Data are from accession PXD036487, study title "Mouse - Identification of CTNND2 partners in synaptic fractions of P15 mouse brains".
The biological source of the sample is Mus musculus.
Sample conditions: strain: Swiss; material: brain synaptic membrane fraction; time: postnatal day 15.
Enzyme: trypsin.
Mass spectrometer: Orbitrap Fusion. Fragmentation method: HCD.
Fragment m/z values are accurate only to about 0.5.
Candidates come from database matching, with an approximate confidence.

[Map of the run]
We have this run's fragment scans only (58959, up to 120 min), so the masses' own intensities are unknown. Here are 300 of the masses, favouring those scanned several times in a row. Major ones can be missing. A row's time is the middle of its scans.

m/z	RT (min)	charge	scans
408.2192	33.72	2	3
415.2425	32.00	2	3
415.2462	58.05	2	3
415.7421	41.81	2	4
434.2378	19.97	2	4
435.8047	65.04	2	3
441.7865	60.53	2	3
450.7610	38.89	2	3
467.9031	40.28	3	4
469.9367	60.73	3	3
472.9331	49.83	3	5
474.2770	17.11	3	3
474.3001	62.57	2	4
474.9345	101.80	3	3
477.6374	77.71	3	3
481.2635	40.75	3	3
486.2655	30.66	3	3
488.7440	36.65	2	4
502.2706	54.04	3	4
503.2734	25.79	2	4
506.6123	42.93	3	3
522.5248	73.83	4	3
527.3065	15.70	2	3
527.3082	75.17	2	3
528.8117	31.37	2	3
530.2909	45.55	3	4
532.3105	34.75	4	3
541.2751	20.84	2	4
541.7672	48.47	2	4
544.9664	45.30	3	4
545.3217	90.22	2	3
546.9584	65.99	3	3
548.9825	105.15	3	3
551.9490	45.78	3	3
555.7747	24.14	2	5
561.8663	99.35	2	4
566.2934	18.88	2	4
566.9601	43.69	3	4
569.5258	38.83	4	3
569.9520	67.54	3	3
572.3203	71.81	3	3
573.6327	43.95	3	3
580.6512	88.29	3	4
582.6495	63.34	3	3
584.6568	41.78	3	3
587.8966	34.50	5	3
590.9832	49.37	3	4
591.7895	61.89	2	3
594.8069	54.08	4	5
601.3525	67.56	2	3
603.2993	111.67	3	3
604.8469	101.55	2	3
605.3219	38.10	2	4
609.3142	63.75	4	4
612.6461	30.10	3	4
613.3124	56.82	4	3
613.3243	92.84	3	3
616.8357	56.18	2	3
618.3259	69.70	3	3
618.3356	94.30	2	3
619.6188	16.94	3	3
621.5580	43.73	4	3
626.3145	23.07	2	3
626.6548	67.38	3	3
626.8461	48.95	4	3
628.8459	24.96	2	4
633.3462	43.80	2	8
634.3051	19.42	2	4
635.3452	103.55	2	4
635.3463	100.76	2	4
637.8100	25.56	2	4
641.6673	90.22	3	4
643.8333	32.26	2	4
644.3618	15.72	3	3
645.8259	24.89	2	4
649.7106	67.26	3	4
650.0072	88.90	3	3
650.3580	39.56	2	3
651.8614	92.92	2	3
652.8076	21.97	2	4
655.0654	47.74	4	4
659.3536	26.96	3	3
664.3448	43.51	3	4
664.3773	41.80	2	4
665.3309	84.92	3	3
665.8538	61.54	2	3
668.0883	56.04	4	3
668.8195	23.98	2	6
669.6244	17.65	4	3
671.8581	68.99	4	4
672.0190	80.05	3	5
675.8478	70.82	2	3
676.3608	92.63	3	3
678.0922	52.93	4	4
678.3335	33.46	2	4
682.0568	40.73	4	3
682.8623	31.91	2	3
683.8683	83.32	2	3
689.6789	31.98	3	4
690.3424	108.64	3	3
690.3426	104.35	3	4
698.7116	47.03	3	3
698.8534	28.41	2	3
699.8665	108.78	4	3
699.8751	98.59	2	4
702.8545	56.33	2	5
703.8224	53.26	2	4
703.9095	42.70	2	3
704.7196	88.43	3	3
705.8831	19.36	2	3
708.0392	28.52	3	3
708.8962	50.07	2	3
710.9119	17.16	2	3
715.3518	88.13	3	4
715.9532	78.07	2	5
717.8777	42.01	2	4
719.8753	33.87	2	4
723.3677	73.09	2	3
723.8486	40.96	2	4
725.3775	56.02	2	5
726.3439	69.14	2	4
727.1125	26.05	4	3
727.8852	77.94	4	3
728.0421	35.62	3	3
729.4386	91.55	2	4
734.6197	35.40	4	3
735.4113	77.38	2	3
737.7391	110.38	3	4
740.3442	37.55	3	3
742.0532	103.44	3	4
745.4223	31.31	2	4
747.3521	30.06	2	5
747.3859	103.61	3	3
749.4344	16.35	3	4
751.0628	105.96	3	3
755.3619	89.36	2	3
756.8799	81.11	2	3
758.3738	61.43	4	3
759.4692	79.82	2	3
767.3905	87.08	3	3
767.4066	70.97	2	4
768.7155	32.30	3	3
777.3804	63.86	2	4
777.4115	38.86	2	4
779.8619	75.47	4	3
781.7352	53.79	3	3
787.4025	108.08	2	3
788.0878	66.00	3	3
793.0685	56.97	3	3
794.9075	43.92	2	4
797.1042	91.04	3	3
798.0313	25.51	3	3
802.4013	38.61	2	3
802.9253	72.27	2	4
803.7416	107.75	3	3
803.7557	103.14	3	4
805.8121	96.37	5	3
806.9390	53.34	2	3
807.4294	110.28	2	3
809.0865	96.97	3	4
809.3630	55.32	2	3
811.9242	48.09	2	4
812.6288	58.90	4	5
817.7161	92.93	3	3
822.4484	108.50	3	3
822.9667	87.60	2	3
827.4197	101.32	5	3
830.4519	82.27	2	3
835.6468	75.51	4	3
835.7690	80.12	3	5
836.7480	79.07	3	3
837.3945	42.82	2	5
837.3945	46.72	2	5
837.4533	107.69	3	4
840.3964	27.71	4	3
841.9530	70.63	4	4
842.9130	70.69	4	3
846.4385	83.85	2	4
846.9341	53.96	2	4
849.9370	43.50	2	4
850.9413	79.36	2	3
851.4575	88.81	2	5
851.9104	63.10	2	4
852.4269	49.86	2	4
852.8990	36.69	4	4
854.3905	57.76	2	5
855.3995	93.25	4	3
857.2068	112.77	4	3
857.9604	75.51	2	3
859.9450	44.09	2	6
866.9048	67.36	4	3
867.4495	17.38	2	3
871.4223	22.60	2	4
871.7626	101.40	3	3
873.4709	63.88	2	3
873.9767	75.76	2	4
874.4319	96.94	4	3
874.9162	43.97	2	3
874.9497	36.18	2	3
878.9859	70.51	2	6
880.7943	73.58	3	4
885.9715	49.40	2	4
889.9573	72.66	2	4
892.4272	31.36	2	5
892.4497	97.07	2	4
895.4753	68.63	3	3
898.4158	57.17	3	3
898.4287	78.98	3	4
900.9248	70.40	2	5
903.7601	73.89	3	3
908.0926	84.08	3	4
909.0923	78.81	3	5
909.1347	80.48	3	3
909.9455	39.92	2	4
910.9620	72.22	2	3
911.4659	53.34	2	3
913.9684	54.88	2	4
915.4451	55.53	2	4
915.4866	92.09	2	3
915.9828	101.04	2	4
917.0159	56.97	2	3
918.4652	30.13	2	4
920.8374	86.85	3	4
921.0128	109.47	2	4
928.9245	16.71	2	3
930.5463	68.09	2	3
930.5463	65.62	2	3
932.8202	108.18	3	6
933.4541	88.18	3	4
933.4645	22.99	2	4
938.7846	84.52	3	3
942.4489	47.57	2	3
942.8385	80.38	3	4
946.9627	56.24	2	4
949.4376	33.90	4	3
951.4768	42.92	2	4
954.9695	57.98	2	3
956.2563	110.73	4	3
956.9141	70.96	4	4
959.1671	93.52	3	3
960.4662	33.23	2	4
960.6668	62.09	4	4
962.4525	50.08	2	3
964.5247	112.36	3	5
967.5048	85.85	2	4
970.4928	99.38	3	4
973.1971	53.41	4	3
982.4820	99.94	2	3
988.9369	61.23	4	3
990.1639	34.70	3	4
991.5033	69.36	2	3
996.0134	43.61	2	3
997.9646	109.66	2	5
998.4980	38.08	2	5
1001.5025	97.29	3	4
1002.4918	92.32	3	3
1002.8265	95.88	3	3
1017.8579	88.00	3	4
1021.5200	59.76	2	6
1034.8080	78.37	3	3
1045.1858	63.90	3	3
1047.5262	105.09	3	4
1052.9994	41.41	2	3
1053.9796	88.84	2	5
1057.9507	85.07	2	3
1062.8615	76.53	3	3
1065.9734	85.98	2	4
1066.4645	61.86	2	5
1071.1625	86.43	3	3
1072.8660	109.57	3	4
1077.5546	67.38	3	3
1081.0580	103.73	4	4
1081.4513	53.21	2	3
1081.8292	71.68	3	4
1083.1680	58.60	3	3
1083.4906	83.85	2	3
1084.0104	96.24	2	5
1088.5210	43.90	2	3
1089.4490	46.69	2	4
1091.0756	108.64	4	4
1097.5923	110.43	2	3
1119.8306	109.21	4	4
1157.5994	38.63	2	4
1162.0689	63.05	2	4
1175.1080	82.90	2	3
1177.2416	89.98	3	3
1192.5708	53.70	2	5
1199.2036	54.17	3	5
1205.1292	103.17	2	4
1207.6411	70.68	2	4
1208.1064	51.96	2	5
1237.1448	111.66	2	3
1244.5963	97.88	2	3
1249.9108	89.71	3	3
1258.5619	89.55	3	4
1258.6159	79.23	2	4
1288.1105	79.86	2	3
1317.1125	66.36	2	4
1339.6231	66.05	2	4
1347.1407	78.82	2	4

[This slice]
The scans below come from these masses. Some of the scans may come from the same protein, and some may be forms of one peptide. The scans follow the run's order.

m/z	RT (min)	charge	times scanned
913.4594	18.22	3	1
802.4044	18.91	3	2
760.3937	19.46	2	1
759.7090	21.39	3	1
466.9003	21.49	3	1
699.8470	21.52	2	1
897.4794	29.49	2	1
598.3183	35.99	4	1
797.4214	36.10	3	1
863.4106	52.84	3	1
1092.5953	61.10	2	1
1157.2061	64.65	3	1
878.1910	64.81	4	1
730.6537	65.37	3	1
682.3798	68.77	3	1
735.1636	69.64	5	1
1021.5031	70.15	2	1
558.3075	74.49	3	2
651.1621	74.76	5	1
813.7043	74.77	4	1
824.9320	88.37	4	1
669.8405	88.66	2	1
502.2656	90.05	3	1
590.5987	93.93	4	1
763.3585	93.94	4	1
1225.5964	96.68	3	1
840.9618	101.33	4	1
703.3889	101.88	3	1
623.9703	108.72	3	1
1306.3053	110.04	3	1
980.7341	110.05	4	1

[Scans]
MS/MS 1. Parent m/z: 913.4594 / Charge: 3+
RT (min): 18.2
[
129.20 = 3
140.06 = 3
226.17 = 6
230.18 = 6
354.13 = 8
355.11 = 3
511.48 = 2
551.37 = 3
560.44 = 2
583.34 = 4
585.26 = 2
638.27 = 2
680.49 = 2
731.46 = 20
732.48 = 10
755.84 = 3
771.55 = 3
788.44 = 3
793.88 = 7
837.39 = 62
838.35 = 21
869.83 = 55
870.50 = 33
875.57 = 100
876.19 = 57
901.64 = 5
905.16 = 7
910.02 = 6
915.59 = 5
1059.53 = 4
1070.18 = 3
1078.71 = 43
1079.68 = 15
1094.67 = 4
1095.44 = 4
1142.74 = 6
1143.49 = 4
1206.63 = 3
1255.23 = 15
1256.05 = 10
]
Sequences that fit:
#1 TKPQQPAGEPATQEQPTPESRHPAR (90%)
From: Rabphilin-3A (Rph3a, P47708)
Fragment assignments: b(2) (230.18) | b(5) (583.34) | b(6) (680.49) | y(23)³⁺ (837.39) | y(16)²⁺ (901.64) | y(20)²⁺ (1078.71) | y(21)²⁺ (1142.74) | y(23)²⁺ (1255.23)

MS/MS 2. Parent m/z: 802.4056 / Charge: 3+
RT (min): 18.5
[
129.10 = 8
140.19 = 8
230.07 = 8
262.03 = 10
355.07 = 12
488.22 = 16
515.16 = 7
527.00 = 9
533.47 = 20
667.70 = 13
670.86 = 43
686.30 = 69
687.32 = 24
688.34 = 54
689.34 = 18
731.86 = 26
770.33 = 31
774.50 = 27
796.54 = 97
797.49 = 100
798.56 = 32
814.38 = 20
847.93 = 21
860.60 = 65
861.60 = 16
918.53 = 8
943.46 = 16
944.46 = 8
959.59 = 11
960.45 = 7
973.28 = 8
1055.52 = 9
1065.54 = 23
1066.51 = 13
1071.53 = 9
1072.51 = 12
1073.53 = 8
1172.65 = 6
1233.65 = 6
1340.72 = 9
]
Sequences that fit:
#1 KTKPQQPAGEPATQEQPTPESR (90%)
From: Rabphilin-3A (Rph3a, P47708)
Fragment assignments: b(2) (230.07) | y(2) (262.03) | y(4) (488.22) | b(10)²⁺ (533.47) | b(13)²⁺ (667.70) | y(12)²⁺ (670.86) | y(6) (686.30) | y(6) M+1 (687.32) | b(14)²⁺ (731.86) | y(7) (814.38) | y(16)²⁺ (847.93) | b(16)²⁺ (860.60) | b(9)-H2O (918.53) | y(8) (943.46) | y(8) M+1 (944.46) | b(18)²⁺ (959.59) | b(10) (1065.54) | b(10) M+1 (1066.51) | y(9) (1071.53) | b(20)²⁺ (1072.51) | y(10) (1172.65) | b(12) (1233.65) | y(12) (1340.72)

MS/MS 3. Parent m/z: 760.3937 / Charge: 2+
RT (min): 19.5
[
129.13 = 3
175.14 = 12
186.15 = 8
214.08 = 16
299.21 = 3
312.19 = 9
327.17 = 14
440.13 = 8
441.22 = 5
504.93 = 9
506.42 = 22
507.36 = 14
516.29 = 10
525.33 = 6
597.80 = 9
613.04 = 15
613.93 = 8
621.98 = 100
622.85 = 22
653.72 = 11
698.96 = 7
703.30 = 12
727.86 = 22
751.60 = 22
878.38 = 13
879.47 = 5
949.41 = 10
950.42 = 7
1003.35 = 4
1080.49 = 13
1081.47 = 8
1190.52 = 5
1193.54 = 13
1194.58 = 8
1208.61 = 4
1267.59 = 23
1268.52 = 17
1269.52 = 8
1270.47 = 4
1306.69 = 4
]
Sequences that fit:
#1 NVILMAHDGKEHR (99%)
From: WD repeat-containing protein 7 (Wdr7, Q920I9)
Fragment assignments: y(1) (175.14) | a(2) (186.15) | b(2) (214.08) | a(3) (299.21) | y(2) (312.19) | b(3) (327.17) | y(3) (441.22) | y(11)²⁺ (653.72) | y(12)²⁺ (703.30) | precursor-H2O²⁺ (751.60) | y(7) (878.38) | y(7) M+1 (879.47) | y(8) (949.41) | y(8) M+1 (950.42) | y(9) (1080.49) | y(9) M+1 (1081.47) | b(11)-H2O (1190.52) | y(10) (1193.54) | y(10) M+1 (1194.58) | b(11) (1208.61) | y(11) (1306.69)

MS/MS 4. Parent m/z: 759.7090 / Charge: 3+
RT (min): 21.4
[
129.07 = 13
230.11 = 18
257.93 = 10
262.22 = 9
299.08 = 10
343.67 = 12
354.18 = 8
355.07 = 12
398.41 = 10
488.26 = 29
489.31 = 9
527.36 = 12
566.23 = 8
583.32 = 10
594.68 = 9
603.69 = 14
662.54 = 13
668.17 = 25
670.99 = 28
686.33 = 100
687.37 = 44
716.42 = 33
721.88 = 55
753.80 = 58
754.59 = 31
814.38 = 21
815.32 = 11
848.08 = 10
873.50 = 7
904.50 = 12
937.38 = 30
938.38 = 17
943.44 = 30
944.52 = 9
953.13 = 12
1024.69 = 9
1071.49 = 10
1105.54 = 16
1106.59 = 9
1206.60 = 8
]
Against scan 2, this peptide measures about 128.09 Da lighter. Shared peaks include that scan's y(2), y(4), y(6), y(7), y(8), y(9), y(12)²⁺ and y(16)²⁺. Moved by the same mass, divided by the ion's charge: that scan's b(10) to 937.38 (b(9) here), b(12) to 1105.54 (b(11) here), b(13)²⁺ to 603.69 (b(12)²⁺ here).
Sequences that fit:
#1 TKPQQPAGEPATQEQPTPESR (99%)
From: Rabphilin-3A (Rph3a, P47708)
Fragment assignments: b(2) (230.11) | y(2) (262.22) | y(6)²⁺ (343.67) | y(4) (488.26) | y(4) M+1 (489.31) | b(5)-NH3 (566.23) | b(5) (583.32) | b(12)²⁺ (603.69) | b(13)²⁺ or y(6)-H2O (668.17) | y(12)²⁺ (670.99) | y(6) (686.33) | y(6) M+1 (687.37) | precursor-H2O³⁺ (753.80) | y(7) (814.38) | y(7) M+1 (815.32) | y(16)²⁺ (848.08) | b(9) (937.38) | b(9) M+1 (938.38) | y(8) (943.44) | y(8) M+1 (944.52) | y(19)²⁺ (1024.69) | y(9) (1071.49) | b(11) (1105.54) | b(11) M+1 (1106.59) | b(12) (1206.60)

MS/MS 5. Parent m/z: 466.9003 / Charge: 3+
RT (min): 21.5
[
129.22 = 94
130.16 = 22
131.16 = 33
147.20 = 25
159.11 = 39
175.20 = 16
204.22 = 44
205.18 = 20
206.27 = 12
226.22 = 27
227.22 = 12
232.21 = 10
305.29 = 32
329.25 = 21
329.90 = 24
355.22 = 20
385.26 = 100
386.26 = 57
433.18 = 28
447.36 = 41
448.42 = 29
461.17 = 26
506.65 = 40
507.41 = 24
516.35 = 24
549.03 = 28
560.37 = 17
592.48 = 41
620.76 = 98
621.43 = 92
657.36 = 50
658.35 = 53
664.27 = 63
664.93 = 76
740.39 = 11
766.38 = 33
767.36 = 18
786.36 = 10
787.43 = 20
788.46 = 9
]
Sequences that fit:
#1 ASGSSDKGGSFLTGK (99%)
From: WD repeat-containing protein 7 (Wdr7, Q920I9)
Fragment assignments: y(1)-H2O (129.22) | a(2) (131.16) | y(1) (147.20) | b(2) (159.11) | y(2) (204.22) | y(3) (305.29) | y(7)²⁺ (355.22) | precursor-H2O³⁺ (461.17) | y(11)²⁺ (549.03) | y(12)²⁺ (592.48) | y(13)²⁺ (620.76) | y(14)²⁺ (664.27) | y(8) (766.38) | y(8) M+1 (767.36)

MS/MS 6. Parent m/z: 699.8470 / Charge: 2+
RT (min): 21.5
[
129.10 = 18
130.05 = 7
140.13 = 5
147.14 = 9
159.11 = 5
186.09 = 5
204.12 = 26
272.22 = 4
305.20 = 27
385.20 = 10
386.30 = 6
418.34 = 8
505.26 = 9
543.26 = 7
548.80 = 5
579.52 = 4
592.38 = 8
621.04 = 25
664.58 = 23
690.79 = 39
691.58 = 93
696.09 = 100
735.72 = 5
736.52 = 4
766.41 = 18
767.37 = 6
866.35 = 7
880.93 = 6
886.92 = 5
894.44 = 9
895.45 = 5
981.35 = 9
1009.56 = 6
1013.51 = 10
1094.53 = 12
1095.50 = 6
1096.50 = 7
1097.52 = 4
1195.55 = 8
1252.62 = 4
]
Same neutral mass as scan 5, at another charge and at about the same time. The peaks in common include scan 5's y(1), y(2), y(3), y(8), y(11)²⁺, y(12)²⁺, y(13)²⁺ and y(14)²⁺.
Sequences that fit:
#1 ASGSSDKGGSFLTGK (99%)
From: WD repeat-containing protein 7 (Wdr7, Q920I9)
Fragment assignments: y(1)-H2O (129.10) | y(1) (147.14) | b(2) (159.11) | y(2)-H2O (186.09) | y(2) (204.12) | y(3) (305.20) | y(4) (418.34) | b(6) (505.26) | y(11)²⁺ (548.80) | y(12)²⁺ (592.38) | y(13)²⁺ (621.04) | y(14)²⁺ (664.58) | precursor-H2O²⁺ (690.79) | y(8) (766.41) | y(8) M+1 (767.37) | y(9) (894.44) | y(9) M+1 (895.45) | b(11) (981.35) | y(10) (1009.56) | b(12) (1094.53) | b(12) M+1 (1095.50) | y(11) (1096.50) | y(11) M+1 (1097.52) | b(13) (1195.55) | b(14) (1252.62)

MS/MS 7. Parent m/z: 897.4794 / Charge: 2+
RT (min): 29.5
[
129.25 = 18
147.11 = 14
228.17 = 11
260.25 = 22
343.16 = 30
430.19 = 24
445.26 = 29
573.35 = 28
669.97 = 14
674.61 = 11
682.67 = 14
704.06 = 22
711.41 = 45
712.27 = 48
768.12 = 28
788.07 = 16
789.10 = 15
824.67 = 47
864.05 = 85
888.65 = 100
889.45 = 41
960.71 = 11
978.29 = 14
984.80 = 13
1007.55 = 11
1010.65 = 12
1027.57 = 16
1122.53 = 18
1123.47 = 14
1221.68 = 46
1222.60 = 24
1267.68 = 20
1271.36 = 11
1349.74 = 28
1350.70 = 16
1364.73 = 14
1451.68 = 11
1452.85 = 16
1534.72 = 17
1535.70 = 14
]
Sequences that fit:
#1 ARDSPPPSSNIVQGQIK (99%)
From: WD repeat-containing protein 7 (Wdr7, Q920I9)
Fragment assignments: y(1) (147.11) | b(2) (228.17) | y(2) (260.25) | b(3) (343.16) | b(4) (430.19) | y(4) (445.26) | y(5) (573.35) | b(14)²⁺ (704.06) | b(15)²⁺ (768.12) | b(16)²⁺ (824.67) | precursor-H2O²⁺ (888.65) | b(11) (1122.53) | b(11) M+1 (1123.47) | b(12) (1221.68) | b(12) M+1 (1222.60) | y(12) (1267.68) | b(13) (1349.74) | b(13) M+1 (1350.70) | y(13) (1364.73) | y(14) (1451.68) | b(15) (1534.72) | b(15) M+1 (1535.70)

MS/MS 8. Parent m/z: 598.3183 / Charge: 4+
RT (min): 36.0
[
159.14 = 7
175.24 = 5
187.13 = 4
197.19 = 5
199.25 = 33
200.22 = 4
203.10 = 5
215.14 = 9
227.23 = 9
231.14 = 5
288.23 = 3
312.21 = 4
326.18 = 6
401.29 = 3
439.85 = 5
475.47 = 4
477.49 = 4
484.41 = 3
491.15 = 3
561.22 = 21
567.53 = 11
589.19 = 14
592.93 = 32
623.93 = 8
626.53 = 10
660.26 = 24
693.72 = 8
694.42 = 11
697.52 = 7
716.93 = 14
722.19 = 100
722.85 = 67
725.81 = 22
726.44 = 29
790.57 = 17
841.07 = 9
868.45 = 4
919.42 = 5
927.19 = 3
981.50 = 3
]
Sequences that fit:
#1 LIWTSNRNVILMAHDGKEHR (90%)
From: WD repeat-containing protein 7 (Wdr7, Q920I9)
Fragment assignments: W immonium (159.14) | y(1) (175.24) | a(2) (199.25) | b(2) (227.23) | y(2) (312.21) | y(7)²⁺ (439.85) | y(8)²⁺ (475.47) | b(15)³⁺ or y(10)-NH3²⁺ (589.19) | y(5) (626.53) | y(17)³⁺ (660.26) | b(6)-H2O (697.52)

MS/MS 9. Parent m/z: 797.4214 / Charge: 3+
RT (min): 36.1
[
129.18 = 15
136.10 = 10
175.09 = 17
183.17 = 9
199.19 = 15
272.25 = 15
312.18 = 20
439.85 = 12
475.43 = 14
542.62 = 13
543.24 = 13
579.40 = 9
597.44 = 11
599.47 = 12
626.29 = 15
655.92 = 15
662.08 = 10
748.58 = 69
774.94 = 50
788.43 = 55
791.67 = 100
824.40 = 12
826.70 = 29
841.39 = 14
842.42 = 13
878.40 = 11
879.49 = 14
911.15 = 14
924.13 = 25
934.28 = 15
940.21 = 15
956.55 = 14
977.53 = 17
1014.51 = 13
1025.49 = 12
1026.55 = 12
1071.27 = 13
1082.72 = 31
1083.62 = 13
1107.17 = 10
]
The same neutral mass as scan 8, in a different charge state and at about the same time. Shared peaks include that scan's y(1), y(2), y(5), y(7)²⁺ and y(8)²⁺.
Sequences that fit:
#1 LIWTSNRNVILMAHDGKEHR (99%)
From: WD repeat-containing protein 7 (Wdr7, Q920I9)
Fragment assignments: y(1) (175.09) | a(2) (199.19) | y(2) (312.18) | y(7)²⁺ (439.85) | y(8)²⁺ (475.43) | y(10)²⁺ or y(15)³⁺ (597.44) | b(10)²⁺ (599.47) | y(5) (626.29) | b(11)²⁺ (655.92) | precursor-H2O³⁺ (791.67) | y(7) (878.40) | y(18)²⁺ (1082.72)

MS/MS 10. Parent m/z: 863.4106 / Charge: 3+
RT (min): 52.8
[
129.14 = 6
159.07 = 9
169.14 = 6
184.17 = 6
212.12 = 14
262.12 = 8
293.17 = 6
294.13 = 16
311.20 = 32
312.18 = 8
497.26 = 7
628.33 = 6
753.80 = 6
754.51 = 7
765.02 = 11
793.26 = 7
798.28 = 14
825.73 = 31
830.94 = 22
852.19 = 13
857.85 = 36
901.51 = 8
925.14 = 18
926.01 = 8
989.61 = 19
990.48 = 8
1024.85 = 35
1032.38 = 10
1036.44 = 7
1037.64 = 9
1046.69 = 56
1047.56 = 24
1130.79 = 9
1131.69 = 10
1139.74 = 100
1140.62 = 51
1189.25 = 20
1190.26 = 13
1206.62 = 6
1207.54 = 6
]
Sequences that fit:
#1 NPVWNETLQYHGITEEDMQRK (90%)
From: Rabphilin-3A (Rph3a, P47708)
Fragment assignments: y(1)-H2O (129.14) | W immonium (159.07) | a(2) (184.17) | b(2) (212.12) | b(3)-H2O (293.17) | b(3)-NH3 (294.13) | b(3) (311.20) | b(4) (497.26) | y(12)²⁺ (753.80) | y(19)³⁺ (793.26) | y(20)³⁺ (825.73) | precursor-H2O³⁺ (857.85) | y(15)²⁺ (925.14) | y(16)²⁺ (989.61) | y(8) (1036.44) | y(17)-H2O²⁺ (1037.64) | y(17)²⁺ (1046.69) | y(18)-H2O²⁺ (1130.79) | y(18)²⁺ (1139.74) | y(19)²⁺ (1189.25) | y(10) (1206.62)

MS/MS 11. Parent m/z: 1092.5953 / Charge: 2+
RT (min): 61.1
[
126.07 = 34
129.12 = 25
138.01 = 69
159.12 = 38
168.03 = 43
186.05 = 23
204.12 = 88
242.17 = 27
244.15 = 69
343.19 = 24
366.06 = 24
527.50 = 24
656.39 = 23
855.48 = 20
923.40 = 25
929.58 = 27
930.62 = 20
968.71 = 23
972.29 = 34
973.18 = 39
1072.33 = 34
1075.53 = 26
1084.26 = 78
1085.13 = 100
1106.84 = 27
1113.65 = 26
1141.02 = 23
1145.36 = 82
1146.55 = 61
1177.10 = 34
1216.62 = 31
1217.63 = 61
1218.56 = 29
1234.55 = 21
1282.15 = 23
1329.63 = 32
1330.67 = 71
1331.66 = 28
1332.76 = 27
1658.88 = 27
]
Sequences that fit:
#1 LQTLATNLLASEASDKGNLPK (90%)
From: WD repeat-containing protein 7 (Wdr7, Q920I9)
Fragment assignments: y(1)-H2O (129.12) | b(2) (242.17) | y(2) (244.15) | b(3) (343.19) | b(5) (527.50) | y(6) (656.39) | b(8) (855.48) | y(9) (929.58) | y(9) M+1 (930.62) | b(9) (968.71) | y(19)²⁺ (972.29) | y(12) (1216.62) | y(13) (1329.63)

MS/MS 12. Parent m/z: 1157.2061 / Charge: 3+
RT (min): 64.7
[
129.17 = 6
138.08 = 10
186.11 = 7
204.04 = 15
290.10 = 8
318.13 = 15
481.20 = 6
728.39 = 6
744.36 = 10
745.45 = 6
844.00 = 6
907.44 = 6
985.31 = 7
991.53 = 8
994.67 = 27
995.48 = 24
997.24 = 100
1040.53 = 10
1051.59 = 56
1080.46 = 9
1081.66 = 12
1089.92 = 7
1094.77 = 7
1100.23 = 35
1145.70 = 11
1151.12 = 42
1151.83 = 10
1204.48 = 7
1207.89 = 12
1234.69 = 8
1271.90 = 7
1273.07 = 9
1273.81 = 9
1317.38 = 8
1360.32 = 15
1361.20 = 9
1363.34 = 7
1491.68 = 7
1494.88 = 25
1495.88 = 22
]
Sequences that fit:
#1 WMYPGDGPLQSNDKEQLQAGWSVHPGAQTDR at M+1 (60%)
From: Rabphilin-3A (Rph3a, P47708), if the peptide is right
Fragment assignments: b(2) (318.13) | b(3) (481.20) | y(7) (744.36) | y(7) M+1 (745.45) | y(25)³⁺ (907.44) | y(28)³⁺ (997.24) | y(29)³⁺ (1051.59) | b(19)²⁺ (1080.46) | b(10) (1145.70) | precursor-H2O³⁺ (1151.12) | a(11) (1204.48) | y(25)²⁺ (1360.32) | b(24)²⁺ (1363.34) | y(14)-H2O (1491.68) | y(28)²⁺ (1494.88)

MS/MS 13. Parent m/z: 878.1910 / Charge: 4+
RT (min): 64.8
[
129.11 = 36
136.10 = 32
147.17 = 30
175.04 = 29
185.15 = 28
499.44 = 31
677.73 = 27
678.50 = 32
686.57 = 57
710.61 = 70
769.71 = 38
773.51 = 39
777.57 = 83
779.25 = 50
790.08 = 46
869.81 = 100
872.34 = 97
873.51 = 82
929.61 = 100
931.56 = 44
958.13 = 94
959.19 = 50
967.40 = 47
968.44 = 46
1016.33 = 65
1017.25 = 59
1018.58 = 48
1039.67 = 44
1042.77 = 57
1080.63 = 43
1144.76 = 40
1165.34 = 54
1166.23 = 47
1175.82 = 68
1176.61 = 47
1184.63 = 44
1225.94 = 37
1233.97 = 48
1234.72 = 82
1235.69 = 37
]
Sequences that fit:
#1 KSQMSADSGVSLTSASQRTDQDSVIGVSPAVMIR at M+1 (90%)
From: MAP kinase-activating death domain protein (Madd, Q80U28)
Fragment assignments: y(1) (175.04) | y(6) (686.57) | b(16)²⁺ (769.71) | y(7) (773.51) | y(9) (929.61) | y(10) (1042.77) | b(23)²⁺ (1184.63)

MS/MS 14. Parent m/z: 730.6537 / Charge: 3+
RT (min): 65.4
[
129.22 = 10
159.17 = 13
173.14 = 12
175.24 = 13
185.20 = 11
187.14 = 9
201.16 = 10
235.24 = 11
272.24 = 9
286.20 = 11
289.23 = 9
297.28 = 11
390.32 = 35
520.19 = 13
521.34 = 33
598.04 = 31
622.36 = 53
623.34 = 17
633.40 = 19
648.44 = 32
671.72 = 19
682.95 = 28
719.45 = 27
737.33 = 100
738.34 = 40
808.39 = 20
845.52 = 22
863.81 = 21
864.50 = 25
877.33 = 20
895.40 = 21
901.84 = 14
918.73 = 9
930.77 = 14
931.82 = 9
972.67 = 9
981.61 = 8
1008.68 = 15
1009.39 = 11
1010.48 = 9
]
Sequences that fit:
#1 IGDPHLVICM[+15.9949]D[-18.0106]CSADTMTNR (70%)
#2 IGDPHLVICM[+15.9949]DCS[-18.0106]ADTMTNR (10%)
From: Adenylate kinase isoenzyme 5 (Ak5, Q920P5)
Fragment assignments for the first candidate: y(1) (175.24) | y(2)-NH3 (272.24) | b(3) (286.20) | y(2) (289.23) | y(3) (390.32) | b(5) (520.19) | y(4) (521.34) | y(5) (622.36) | y(5) M+1 (623.34) | b(6) (633.40) | b(12)²⁺ (648.44) | b(13)-H2O²⁺ (682.95) | y(6) (737.33) | y(6) M+1 (738.34) | y(7) (808.39) | b(8) (845.52) | y(8)-H2O (877.33) | y(8) (895.40) | b(19)²⁺ (1008.68)

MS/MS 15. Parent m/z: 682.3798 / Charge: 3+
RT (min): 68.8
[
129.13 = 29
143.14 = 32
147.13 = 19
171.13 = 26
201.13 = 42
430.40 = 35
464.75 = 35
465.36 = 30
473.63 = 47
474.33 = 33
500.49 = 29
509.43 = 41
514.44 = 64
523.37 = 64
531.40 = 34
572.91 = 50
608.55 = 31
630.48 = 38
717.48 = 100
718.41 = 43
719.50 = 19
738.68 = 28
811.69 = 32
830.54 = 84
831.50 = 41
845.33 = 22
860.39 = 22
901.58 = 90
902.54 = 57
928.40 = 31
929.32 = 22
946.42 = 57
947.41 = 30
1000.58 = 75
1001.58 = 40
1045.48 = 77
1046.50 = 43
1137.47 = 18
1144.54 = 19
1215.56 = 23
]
Sequences that fit:
#1 SQRTQEDTVVALSVTGILK (99%)
From: WD repeat-containing protein 7 (Wdr7, Q920I9)
Fragment assignments: y(1)-H2O (129.13) | y(1) (147.13) | y(4) (430.40) | b(9)-H2O²⁺ or y(5)-NH3 (514.44) | b(9)²⁺ (523.37) | y(5) (531.40) | b(10)²⁺ (572.91) | b(11)²⁺ (608.55) | y(6) (630.48) | y(7) (717.48) | y(7) M+1 (718.41) | y(8) (830.54) | y(8) M+1 (831.50) | b(7) (845.33) | y(9) (901.58) | y(9) M+1 (902.54) | b(8)-H2O (928.40) | b(8)-H2O M+1 (929.32) | b(8) (946.42) | b(8) M+1 (947.41) | y(10) (1000.58) | y(10) M+1 (1001.58) | b(9) (1045.48) | b(9) M+1 (1046.50) | b(10) (1144.54) | b(11) (1215.56)

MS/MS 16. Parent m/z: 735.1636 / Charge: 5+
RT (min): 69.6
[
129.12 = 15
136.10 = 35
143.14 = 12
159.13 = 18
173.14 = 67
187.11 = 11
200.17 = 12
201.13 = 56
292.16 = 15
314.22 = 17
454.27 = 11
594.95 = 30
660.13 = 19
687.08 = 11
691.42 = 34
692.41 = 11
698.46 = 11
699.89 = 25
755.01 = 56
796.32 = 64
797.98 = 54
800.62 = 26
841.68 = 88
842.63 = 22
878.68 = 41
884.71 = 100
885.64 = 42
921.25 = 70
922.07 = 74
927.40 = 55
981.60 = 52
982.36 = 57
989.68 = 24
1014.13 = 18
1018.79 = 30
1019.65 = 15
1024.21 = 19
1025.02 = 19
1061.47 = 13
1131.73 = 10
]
Sequences that fit:
#1 SLLSAQQYQEMEGNLHQLSNPLGYRDLQSHGR at M+2 (95%)
From: Prickle-like protein 2 (Prickle2, Q80Y24)
Fragment assignments: Y immonium (136.10) | a(2) (173.14) | b(2) (201.13) | b(3) (314.22) | b(5)-H2O (454.27) | y(10)²⁺ (594.95) | y(17)³⁺ (660.13) | y(12)²⁺ (699.89) | y(20)³⁺ (755.01) | y(21)³⁺ (797.98) | y(14)²⁺ (800.62) | y(22)³⁺ (841.68) | y(23)³⁺ (884.71) | y(16)²⁺ (921.25) | y(24)³⁺ (927.40) | y(25)³⁺ (981.60) | y(17)²⁺ (989.68) | y(20)²⁺ or y(9) (1131.73)

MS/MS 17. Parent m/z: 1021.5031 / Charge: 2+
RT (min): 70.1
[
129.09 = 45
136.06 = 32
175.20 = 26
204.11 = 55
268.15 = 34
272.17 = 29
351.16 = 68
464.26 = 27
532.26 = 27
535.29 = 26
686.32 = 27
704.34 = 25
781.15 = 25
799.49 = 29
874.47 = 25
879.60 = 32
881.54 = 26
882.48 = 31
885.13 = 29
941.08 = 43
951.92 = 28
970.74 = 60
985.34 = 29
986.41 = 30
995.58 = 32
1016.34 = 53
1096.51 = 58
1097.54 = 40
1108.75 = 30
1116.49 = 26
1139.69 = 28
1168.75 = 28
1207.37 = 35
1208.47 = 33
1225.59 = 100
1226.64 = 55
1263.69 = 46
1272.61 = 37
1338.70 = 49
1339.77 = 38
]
Sequences that fit:
#1 ATLSDSEIETNSATSAIFGK (99%)
From: MAP kinase-activating death domain protein (Madd, Q80U28)
Fragment assignments: y(1)-H2O (129.09) | y(2) (204.11) | b(3)-H2O (268.15) | y(3) (351.16) | y(4) (464.26) | y(5) (535.29) | b(7)-H2O (686.32) | b(7) (704.34) | b(8)-H2O (799.49) | y(9) (881.54) | y(19)²⁺ (986.41) | y(10) (995.58) | y(11) (1096.51) | y(11) M+1 (1097.54) | y(12) (1225.59) | y(12) M+1 (1226.64) | y(13) (1338.70) | y(13) M+1 (1339.77)

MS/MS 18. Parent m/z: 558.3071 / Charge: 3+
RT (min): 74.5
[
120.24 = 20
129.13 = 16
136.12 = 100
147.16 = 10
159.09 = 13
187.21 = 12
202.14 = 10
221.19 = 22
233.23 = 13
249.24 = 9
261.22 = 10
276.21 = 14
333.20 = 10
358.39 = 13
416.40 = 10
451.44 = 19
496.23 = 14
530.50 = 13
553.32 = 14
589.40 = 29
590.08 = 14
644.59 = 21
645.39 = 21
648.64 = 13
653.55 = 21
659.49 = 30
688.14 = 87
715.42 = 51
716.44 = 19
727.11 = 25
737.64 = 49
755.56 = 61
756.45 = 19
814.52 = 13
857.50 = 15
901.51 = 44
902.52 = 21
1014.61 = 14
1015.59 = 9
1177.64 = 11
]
Sequences that fit:
#1 YGFQYISVGELLRK (99%)
From: Adenylate kinase isoenzyme 5 (Ak5, Q920P5)
Fragment assignments: y(1)-H2O (129.13) | Y immonium (136.12) | y(1) (147.16) | b(2) (221.19) | y(6)²⁺ (358.39) | y(3) (416.40) | y(8)²⁺ (451.44) | b(4) (496.23) | y(10)²⁺ (589.40) | y(11)-H2O²⁺ (644.59) | y(11)²⁺ (653.55) | y(6) (715.42) | y(6) M+1 (716.44) | y(12)²⁺ (727.11) | y(13)²⁺ (755.56) | y(7) (814.52) | y(8) (901.51) | y(8) M+1 (902.52) | y(9) (1014.61) | y(9) M+1 (1015.59) | y(10) (1177.64)

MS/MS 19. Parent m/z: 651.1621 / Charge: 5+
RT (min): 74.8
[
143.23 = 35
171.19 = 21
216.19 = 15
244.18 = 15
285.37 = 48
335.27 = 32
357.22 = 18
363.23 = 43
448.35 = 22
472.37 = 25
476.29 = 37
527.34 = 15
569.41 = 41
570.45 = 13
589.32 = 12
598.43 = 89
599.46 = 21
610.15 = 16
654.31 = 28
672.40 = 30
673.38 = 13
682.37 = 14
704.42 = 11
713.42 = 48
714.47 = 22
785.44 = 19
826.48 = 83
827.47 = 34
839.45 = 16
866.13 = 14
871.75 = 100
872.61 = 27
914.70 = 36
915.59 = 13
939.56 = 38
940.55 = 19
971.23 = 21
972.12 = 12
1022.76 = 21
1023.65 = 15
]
Sequences that fit:
#1 AVENLIPPVQHSLLDQKDKELVICPPVTR (90%)
From: WD repeat-containing protein 7 (Wdr7, Q920I9)
Fragment assignments: a(2) (143.23) | b(2) (171.19) | y(5)²⁺ (285.37) | y(3)-H2O (357.22) | y(4) (472.37) | b(5) (527.34) | y(5) (569.41) | y(5) M+1 (570.45) | y(6)-H2O (654.31) | y(6) (672.40) | y(6) M+1 (673.38) | y(7) (785.44) | y(22)³⁺ (839.45)

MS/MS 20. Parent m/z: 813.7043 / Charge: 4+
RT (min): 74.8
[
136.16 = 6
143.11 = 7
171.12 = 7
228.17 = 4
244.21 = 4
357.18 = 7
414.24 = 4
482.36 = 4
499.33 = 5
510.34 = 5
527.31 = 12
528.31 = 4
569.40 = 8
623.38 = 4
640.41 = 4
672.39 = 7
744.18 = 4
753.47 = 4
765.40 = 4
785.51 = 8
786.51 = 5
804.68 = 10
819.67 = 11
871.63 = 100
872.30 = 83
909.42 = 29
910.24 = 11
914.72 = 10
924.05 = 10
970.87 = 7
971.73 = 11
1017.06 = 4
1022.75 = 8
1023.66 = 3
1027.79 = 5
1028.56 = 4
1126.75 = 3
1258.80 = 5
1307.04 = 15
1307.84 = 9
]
Same neutral mass as scan 19, in a different charge state and at about the same time. Shared peaks include scan 19's b(2), b(5), y(5), y(6) and y(7).
Sequences that fit:
#1 AVENLIPPVQHSLLDQKDKELVICPPVTR (90%)
From: WD repeat-containing protein 7 (Wdr7, Q920I9)
Fragment assignments: a(2) (143.11) | b(2) (171.12) | y(3)-H2O (357.18) | b(4) (414.24) | b(5)-NH3 (510.34) | b(5) (527.31) | b(5) M+1 (528.31) | y(5) (569.40) | b(6)-NH3 (623.38) | b(6) (640.41) | y(6) (672.39) | y(7) (785.51) | y(14)-H2O²⁺ (804.68) | y(24)³⁺ (909.42) | y(18)²⁺ (1027.79) | y(10) (1126.75) | y(23)²⁺ (1307.04)

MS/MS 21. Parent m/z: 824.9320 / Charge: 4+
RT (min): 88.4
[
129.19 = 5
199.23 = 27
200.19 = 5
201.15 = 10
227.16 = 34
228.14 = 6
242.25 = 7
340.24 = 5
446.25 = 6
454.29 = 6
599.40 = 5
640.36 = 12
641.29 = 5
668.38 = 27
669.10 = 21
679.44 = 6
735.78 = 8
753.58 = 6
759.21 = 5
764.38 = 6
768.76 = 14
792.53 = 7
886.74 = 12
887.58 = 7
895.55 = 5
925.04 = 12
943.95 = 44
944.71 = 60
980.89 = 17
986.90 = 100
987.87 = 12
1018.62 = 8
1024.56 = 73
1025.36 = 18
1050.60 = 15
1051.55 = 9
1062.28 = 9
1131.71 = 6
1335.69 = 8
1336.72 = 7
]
Sequences that fit:
#1 LLIQGDSSGRLNIWNIADIAEKQEADEGLK (90%)
From: WD repeat-containing protein 7 (Wdr7, Q920I9)
Fragment assignments: y(1)-H2O (129.19) | a(2) (199.23) | b(2) (227.16) | y(2)-H2O (242.25) | b(3) (340.24) | y(4) (446.25) | b(6) (640.36) | b(6) M+1 (641.29) | y(14)²⁺ (759.21) | y(24)³⁺ (886.74) | y(25)³⁺ (925.04) | y(26)³⁺ (943.95) | y(27)³⁺ (986.90) | y(28)-H2O³⁺ or y(28)-NH3³⁺ (1018.62) | y(28)³⁺ (1024.56) | y(29)³⁺ (1062.28) | b(21)-H2O²⁺ (1131.71)

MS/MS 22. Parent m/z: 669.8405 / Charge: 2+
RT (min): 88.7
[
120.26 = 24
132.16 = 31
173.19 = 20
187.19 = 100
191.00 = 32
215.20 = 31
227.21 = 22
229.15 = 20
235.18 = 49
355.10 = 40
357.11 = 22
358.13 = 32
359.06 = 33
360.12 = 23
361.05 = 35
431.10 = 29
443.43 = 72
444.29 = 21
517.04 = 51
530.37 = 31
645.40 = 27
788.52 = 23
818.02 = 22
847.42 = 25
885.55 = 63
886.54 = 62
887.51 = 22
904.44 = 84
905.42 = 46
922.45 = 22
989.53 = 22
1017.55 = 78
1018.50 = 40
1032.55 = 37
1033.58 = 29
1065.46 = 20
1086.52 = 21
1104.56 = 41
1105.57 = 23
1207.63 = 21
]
Sequences that fit:
#1 RFLLDSDGLSCL (99%)
From: Large ribosomal subunit protein mL46 (Mrpl46, Q9EQI8)
Fragment assignments: F immonium (120.26) | y(1) (132.16) | y(2) (235.18) | b(4) (530.37) | b(5) (645.40) | b(7) (847.42) | b(8) (904.44) | b(8) M+1 (905.42) | y(9) (922.45) | a(9) (989.53) | b(9) (1017.55) | b(9) M+1 (1018.50) | b(10)-H2O (1086.52) | b(10) (1104.56) | b(10) M+1 (1105.57) | b(11) (1207.63)

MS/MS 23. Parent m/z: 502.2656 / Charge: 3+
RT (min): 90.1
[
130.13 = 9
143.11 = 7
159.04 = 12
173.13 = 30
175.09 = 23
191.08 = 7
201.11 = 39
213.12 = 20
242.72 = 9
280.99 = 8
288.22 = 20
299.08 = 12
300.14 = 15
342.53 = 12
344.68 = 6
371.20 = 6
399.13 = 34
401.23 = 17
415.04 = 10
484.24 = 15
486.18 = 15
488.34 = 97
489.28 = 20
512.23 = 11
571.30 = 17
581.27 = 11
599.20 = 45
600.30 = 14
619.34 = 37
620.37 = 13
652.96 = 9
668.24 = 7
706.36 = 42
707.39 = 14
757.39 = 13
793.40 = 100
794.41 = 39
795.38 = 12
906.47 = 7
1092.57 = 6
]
Sequences that fit:
#1 ISPDWISSMSIIR (99%)
From: WD repeat-containing protein 7 (Wdr7, Q920I9)
Fragment assignments: W immonium (159.04) | a(2) (173.13) | y(1) (175.09) | b(2) (201.11) | y(2) (288.22) | b(5)²⁺ (300.14) | y(6)-H2O²⁺ (344.68) | y(3) (401.23) | y(4) (488.34) | y(4) M+1 (489.28) | a(5) (571.30) | b(5)-H2O (581.27) | b(5) (599.20) | b(5) M+1 (600.30) | y(5) (619.34) | y(5) M+1 (620.37) | y(11)²⁺ (652.96) | y(6) (706.36) | y(6) M+1 (707.39) | y(7) (793.40) | y(7) M+1 (794.41) | y(8) (906.47) | y(9) (1092.57)

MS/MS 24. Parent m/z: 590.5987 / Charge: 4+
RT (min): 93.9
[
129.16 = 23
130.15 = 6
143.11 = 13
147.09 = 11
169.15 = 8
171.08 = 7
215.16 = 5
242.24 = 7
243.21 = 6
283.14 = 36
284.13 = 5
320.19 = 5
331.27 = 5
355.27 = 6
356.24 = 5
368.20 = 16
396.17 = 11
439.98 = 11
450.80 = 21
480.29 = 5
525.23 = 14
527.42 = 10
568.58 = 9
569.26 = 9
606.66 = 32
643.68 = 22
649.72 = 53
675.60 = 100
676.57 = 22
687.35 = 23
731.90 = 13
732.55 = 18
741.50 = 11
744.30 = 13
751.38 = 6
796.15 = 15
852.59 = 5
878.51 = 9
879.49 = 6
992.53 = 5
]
Sequences that fit:
#1 EGNLELLKIPNFLHLTPVAIK (99%)
From: Small ribosomal subunit protein mS35 (Mrps35, Q8BJZ4)
Fragment assignments: y(1)-H2O (129.16) | y(1) (147.09) | b(2)-H2O (169.15) | y(2)-H2O (242.24) | b(3)-H2O (283.14) | y(3) (331.27) | b(4)-H2O (396.17) | y(8)²⁺ (439.98) | y(12)³⁺ (450.80) | b(5)-H2O or y(14)-H2O³⁺ (525.23) | y(5) (527.42) | y(16)³⁺ (606.66) | y(17)³⁺ (649.72) | y(12)²⁺ (675.60) | y(18)³⁺ (687.35) | y(13)²⁺ (731.90) | y(7) or b(13)²⁺ (741.50) | y(20)³⁺ (744.30) | b(7)-H2O (751.38) | y(14)²⁺ (796.15) | y(15)²⁺ (852.59) | y(8) (878.51) | b(9)-H2O (992.53)

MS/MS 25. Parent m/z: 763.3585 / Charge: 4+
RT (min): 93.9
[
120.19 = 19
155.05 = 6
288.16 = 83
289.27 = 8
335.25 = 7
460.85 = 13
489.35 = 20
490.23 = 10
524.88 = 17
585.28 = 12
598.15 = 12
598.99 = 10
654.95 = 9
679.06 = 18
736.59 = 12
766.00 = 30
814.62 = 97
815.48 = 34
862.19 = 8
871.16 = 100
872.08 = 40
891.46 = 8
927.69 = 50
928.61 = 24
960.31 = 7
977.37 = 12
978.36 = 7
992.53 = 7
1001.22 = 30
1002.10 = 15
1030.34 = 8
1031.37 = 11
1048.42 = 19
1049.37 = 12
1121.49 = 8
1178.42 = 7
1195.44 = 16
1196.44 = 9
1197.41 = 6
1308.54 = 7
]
Sequences that fit:
#1 QMEVCEVCGAFLIVGDAQSRVDDHLMGK (90%)
From: Luc7-like protein 3 (Luc7l3, Q5SUF2)
Fragment assignments: F immonium (120.19) | y(3) (335.25) | y(5) (585.28) | y(12)²⁺ (679.06) | y(13)²⁺ (736.59) | y(15)²⁺ (814.62) | y(16)-H2O²⁺ (862.19) | y(16)²⁺ (871.16) | y(17)²⁺ (927.69) | y(18)²⁺ (1001.22)

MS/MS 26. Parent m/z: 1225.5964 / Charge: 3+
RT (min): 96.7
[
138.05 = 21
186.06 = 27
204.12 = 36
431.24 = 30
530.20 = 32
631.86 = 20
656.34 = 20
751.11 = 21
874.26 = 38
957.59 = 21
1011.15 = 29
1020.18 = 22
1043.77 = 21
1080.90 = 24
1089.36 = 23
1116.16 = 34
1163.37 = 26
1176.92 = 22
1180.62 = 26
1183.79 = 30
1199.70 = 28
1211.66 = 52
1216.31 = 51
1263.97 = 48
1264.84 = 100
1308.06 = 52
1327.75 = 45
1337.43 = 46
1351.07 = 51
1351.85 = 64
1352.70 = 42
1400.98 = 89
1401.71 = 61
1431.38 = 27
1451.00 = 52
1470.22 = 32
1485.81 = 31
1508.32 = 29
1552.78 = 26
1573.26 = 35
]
Sequences that fit:
#1 NAMNVMNVVSSPSLATSPMYFDYQ[+0.9840]TRLPLSSPR (75%)
From: Protocadherin 17 (Pcdh17, Q5HZI5), if the peptide is right
Fragment assignments: b(2) (186.06) | b(4) (431.24) | b(5) (530.20) | y(6) (656.34) | b(8) (874.26) | b(19)-H2O²⁺ (957.59) | y(18)²⁺ (1080.90) | y(19)²⁺ (1116.16) | y(21)²⁺ (1216.31) | y(22)²⁺ (1264.84) | y(23)²⁺ (1308.06) | y(24)²⁺ (1351.85) | y(25)²⁺ (1400.98) | y(26)²⁺ (1451.00) | y(28)²⁺ (1573.26)

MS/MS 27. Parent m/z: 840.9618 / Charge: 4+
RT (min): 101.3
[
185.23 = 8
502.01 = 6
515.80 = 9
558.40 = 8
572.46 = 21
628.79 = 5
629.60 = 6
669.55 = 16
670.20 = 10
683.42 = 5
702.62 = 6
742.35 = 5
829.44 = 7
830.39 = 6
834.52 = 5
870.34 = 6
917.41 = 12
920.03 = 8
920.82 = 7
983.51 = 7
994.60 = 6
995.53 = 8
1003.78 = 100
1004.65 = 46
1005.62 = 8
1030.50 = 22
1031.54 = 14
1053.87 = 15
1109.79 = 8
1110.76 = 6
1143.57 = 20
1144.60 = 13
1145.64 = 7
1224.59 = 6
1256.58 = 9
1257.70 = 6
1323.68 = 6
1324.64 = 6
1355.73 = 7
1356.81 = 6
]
Sequences that fit:
#1 LVCGREDGSIIIVPATQTAIVQLLQGEHMLR (90%)
From: WD repeat-containing protein 7 (Wdr7, Q920I9)
Fragment assignments: a(2) (185.23) | b(10)²⁺ (515.80) | b(11)²⁺ (572.46) | b(12)²⁺ (628.79) | y(18)³⁺ or b(13)-H2O²⁺ (669.55) | y(19)³⁺ (702.62) | y(6) (742.35) | b(8) (830.39) | y(7) (870.34) | b(9) (917.41) | y(8) (983.51) | y(18)-H2O²⁺ (994.60) | y(18)²⁺ (1003.78) | b(10) (1030.50) | b(10) M+1 (1031.54) | y(20)²⁺ (1109.79) | b(11) (1143.57) | b(11) M+1 (1144.60) | y(10) (1224.59) | b(12) (1256.58) | b(12) M+1 (1257.70) | y(11) (1323.68) | y(11) M+1 (1324.64) | b(13) (1355.73) | b(13) M+1 (1356.81)

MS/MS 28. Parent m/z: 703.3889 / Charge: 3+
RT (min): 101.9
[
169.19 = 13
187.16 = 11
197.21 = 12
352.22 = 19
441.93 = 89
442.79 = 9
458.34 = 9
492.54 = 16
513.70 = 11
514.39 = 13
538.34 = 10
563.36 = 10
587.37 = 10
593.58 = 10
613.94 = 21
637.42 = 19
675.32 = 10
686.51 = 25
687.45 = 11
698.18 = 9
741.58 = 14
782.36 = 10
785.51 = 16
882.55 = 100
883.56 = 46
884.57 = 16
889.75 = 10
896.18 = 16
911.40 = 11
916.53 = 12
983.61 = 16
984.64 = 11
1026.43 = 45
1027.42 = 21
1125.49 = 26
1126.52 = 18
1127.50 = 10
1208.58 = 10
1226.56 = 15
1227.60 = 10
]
Sequences that fit:
#1 TLHPFWEDVTPVVELVVK (99%)
From: Protocadherin 17 (Pcdh17, Q5HZI5)
Fragment assignments: a(2) (187.16) | b(2)-H2O (197.21) | b(3) (352.22) | y(8)²⁺ (441.93) | y(4) (458.34) | y(9)²⁺ (492.54) | b(8)²⁺ (513.70) | b(9)²⁺ (563.36) | y(5) (587.37) | b(10)²⁺ (613.94) | y(6) (686.51) | y(6) M+1 (687.45) | b(6) (782.36) | y(7) (785.51) | y(8) (882.55) | y(8) M+1 (883.56) | b(7) (911.40) | y(9) (983.61) | y(9) M+1 (984.64) | b(8) (1026.43) | b(8) M+1 (1027.42) | b(9) (1125.49) | b(9) M+1 (1126.52) | b(10)-H2O (1208.58) | b(10) (1226.56) | b(10) M+1 (1227.60)

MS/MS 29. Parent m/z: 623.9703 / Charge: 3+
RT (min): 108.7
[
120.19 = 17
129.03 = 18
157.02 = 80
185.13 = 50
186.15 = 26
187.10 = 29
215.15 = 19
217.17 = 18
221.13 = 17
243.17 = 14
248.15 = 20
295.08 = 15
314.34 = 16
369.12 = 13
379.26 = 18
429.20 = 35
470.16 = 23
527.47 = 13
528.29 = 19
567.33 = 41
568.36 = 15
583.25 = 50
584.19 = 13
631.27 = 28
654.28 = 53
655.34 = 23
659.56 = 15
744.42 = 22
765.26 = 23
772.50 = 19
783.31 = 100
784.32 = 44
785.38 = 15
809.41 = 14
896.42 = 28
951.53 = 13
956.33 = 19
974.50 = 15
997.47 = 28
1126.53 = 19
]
Sequences that fit:
#1 ALEDVCIETIEAGFMTK (99%)
From: Isocitrate dehydrogenase [NADP] cytoplasmic (Idh1, O88844)
Fragment assignments: F immonium (120.19) | y(1)-H2O (129.03) | a(2) (157.02) | b(2) (185.13) | b(4)²⁺ (215.15) | y(2) (248.15) | y(3) (379.26) | b(4) (429.20) | b(5) (528.29) | y(5) (583.25) | y(5) M+1 (584.19) | b(6) (631.27) | y(6) (654.28) | y(6) M+1 (655.34) | b(7) (744.42) | y(7)-H2O (765.26) | y(7) (783.31) | y(7) M+1 (784.32) | y(8) (896.42) | b(9) (974.50) | y(9) (997.47) | y(10) (1126.53)

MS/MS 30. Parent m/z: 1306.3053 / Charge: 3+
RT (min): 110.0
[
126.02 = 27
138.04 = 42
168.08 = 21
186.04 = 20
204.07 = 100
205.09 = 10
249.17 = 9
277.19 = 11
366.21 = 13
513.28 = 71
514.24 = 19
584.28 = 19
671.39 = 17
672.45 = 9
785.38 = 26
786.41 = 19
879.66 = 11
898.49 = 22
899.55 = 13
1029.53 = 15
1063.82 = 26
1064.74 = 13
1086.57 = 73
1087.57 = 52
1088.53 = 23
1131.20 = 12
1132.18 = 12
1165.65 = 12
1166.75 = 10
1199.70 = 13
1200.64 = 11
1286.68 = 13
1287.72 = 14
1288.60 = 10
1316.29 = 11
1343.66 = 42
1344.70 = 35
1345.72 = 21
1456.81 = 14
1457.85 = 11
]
Sequences that fit:
#1 YLATYSNTDSHISFWQMNTSLLGSIGMLNSAPQLR (90%)
From: WD repeat-containing protein 7 (Wdr7, Q920I9)
Fragment assignments: a(2) (249.17) | b(2) (277.19) | y(4) (513.28) | y(4) M+1 (514.24) | y(5) or a(5) (584.28) | y(6) (671.39) | y(6) M+1 (672.45) | y(7) (785.38) | y(17)²⁺ (879.66) | y(8) (898.49) | y(8) M+1 (899.55) | y(9) (1029.53) | y(10) (1086.57) | y(10) M+1 (1087.57) | b(19)²⁺ (1131.20) | b(20)-H2O²⁺ (1165.65) | y(11) (1199.70) | y(11) M+1 (1200.64) | y(12) (1286.68) | b(22)²⁺ (1287.72) | b(23)²⁺ (1316.29) | y(13) (1343.66) | y(13) M+1 (1344.70) | y(14) (1456.81) | y(14) M+1 (1457.85)

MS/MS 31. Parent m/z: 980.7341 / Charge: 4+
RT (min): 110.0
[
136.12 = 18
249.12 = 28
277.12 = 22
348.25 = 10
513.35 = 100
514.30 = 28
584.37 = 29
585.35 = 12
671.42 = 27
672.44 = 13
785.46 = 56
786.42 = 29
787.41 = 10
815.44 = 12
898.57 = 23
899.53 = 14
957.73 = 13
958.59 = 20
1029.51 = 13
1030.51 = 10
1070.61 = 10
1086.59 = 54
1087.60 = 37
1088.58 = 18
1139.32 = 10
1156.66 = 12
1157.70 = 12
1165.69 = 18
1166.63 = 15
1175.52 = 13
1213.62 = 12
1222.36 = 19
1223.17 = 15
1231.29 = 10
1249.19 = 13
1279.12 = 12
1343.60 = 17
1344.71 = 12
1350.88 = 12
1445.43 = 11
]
Sequences that fit:
#1 YLATYSNTDSHISFWQMNTSLLGSIGMLNSAPQLR at M+3 (85%)
From: WD repeat-containing protein 7 (Wdr7, Q920I9)
Fragment assignments: Y immonium (136.12) | a(2) (249.12) | b(2) (277.12) | b(3) (348.25) | y(4) (513.35) | y(4) M+1 (514.30) | y(5) (584.37) | y(5) M+1 (585.35) | y(6) (671.42) | y(6) M+1 (672.44) | y(7) (785.46) | y(7) M+1 (786.42) | y(8) (898.57) | y(8) M+1 (899.53) | b(9) or y(9) (1029.51) | y(10) (1086.59) | y(10) M+1 (1087.60) | b(20)-H2O²⁺ (1165.69) | b(21)²⁺ (1231.29) | y(13) (1343.60) | y(13) M+1 (1344.71) | b(24)-H2O²⁺ (1350.88)

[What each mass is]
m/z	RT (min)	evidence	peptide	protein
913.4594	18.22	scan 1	TKPQQPAGEPATQEQPTPESRHPAR	Rph3a
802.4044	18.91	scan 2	KTKPQQPAGEPATQEQPTPESR	Rph3a
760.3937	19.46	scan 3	NVILMAHDGKEHR	Wdr7
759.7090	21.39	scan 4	TKPQQPAGEPATQEQPTPESR	Rph3a
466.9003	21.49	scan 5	ASGSSDKGGSFLTGK	Wdr7
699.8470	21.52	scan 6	ASGSSDKGGSFLTGK	Wdr7
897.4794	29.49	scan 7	ARDSPPPSSNIVQGQIK	Wdr7
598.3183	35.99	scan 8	LIWTSNRNVILMAHDGKEHR	Wdr7
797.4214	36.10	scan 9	LIWTSNRNVILMAHDGKEHR	Wdr7
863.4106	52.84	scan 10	NPVWNETLQYHGITEEDMQRK	Rph3a
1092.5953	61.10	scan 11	LQTLATNLLASEASDKGNLPK	Wdr7
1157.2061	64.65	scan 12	WMYPGDGPLQSNDKEQLQAGWSVHPGAQTDR at M+1 (uncertain)	Rph3a, if the peptide is right
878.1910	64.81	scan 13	KSQMSADSGVSLTSASQRTDQDSVIGVSPAVMIR at M+1	Madd
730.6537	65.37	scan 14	IGDPHLVICM[+15.9949]D[-18.0106]CSADTMTNR (site uncertain)	Ak5
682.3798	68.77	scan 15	SQRTQEDTVVALSVTGILK	Wdr7
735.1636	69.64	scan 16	SLLSAQQYQEMEGNLHQLSNPLGYRDLQSHGR at M+2	Prickle2
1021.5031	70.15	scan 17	ATLSDSEIETNSATSAIFGK	Madd
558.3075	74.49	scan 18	YGFQYISVGELLRK	Ak5
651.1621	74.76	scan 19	AVENLIPPVQHSLLDQKDKELVICPPVTR	Wdr7
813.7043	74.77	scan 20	AVENLIPPVQHSLLDQKDKELVICPPVTR	Wdr7
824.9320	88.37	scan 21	LLIQGDSSGRLNIWNIADIAEKQEADEGLK	Wdr7
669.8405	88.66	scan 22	RFLLDSDGLSCL	Mrpl46
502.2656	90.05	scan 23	ISPDWISSMSIIR	Wdr7
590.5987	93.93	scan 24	EGNLELLKIPNFLHLTPVAIK	Mrps35
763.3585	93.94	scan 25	QMEVCEVCGAFLIVGDAQSRVDDHLMGK	Luc7l3
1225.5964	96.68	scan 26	NAMNVMNVVSSPSLATSPMYFDYQ[+0.9840]TRLPLSSPR (uncertain)	Pcdh17, if the peptide is right
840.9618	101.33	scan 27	LVCGREDGSIIIVPATQTAIVQLLQGEHMLR	Wdr7
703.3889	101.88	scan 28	TLHPFWEDVTPVVELVVK	Pcdh17
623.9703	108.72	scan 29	ALEDVCIETIEAGFMTK	Idh1
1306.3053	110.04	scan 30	YLATYSNTDSHISFWQMNTSLLGSIGMLNSAPQLR	Wdr7
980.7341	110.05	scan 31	YLATYSNTDSHISFWQMNTSLLGSIGMLNSAPQLR at M+3	Wdr7

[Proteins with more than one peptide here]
- Scans 1, 2, 4 and 10: 4 peptides of Rabphilin-3A (Rph3a, P47708). These scans cover residues 171-196 and 443-463 of its 681 residues. Scan 12 may belong here too.
- Scans 3, 5, 6, 7, 8, 9, 11, 15, 19, 20, 21, 23, 27, 30 and 31: 11 peptides of WD repeat-containing protein 7 (Wdr7, Q920I9). These scans cover residues 156-187, 303-331, 343-372, 421-451, 648-668, 723-737, 932-948, 1407-1441 and 1467-1486 of its 1489 residues.
- Scans 13 and 17: 2 peptides of MAP kinase-activating death domain protein (Madd, Q80U28). These scans cover residues 1155-1188 and 1234-1253 of its 1577 residues.
- Scans 14 and 18: 2 peptides of Adenylate kinase isoenzyme 5 (Ak5, Q920P5). These scans cover residues 156-169 and 477-496 of its 562 residues.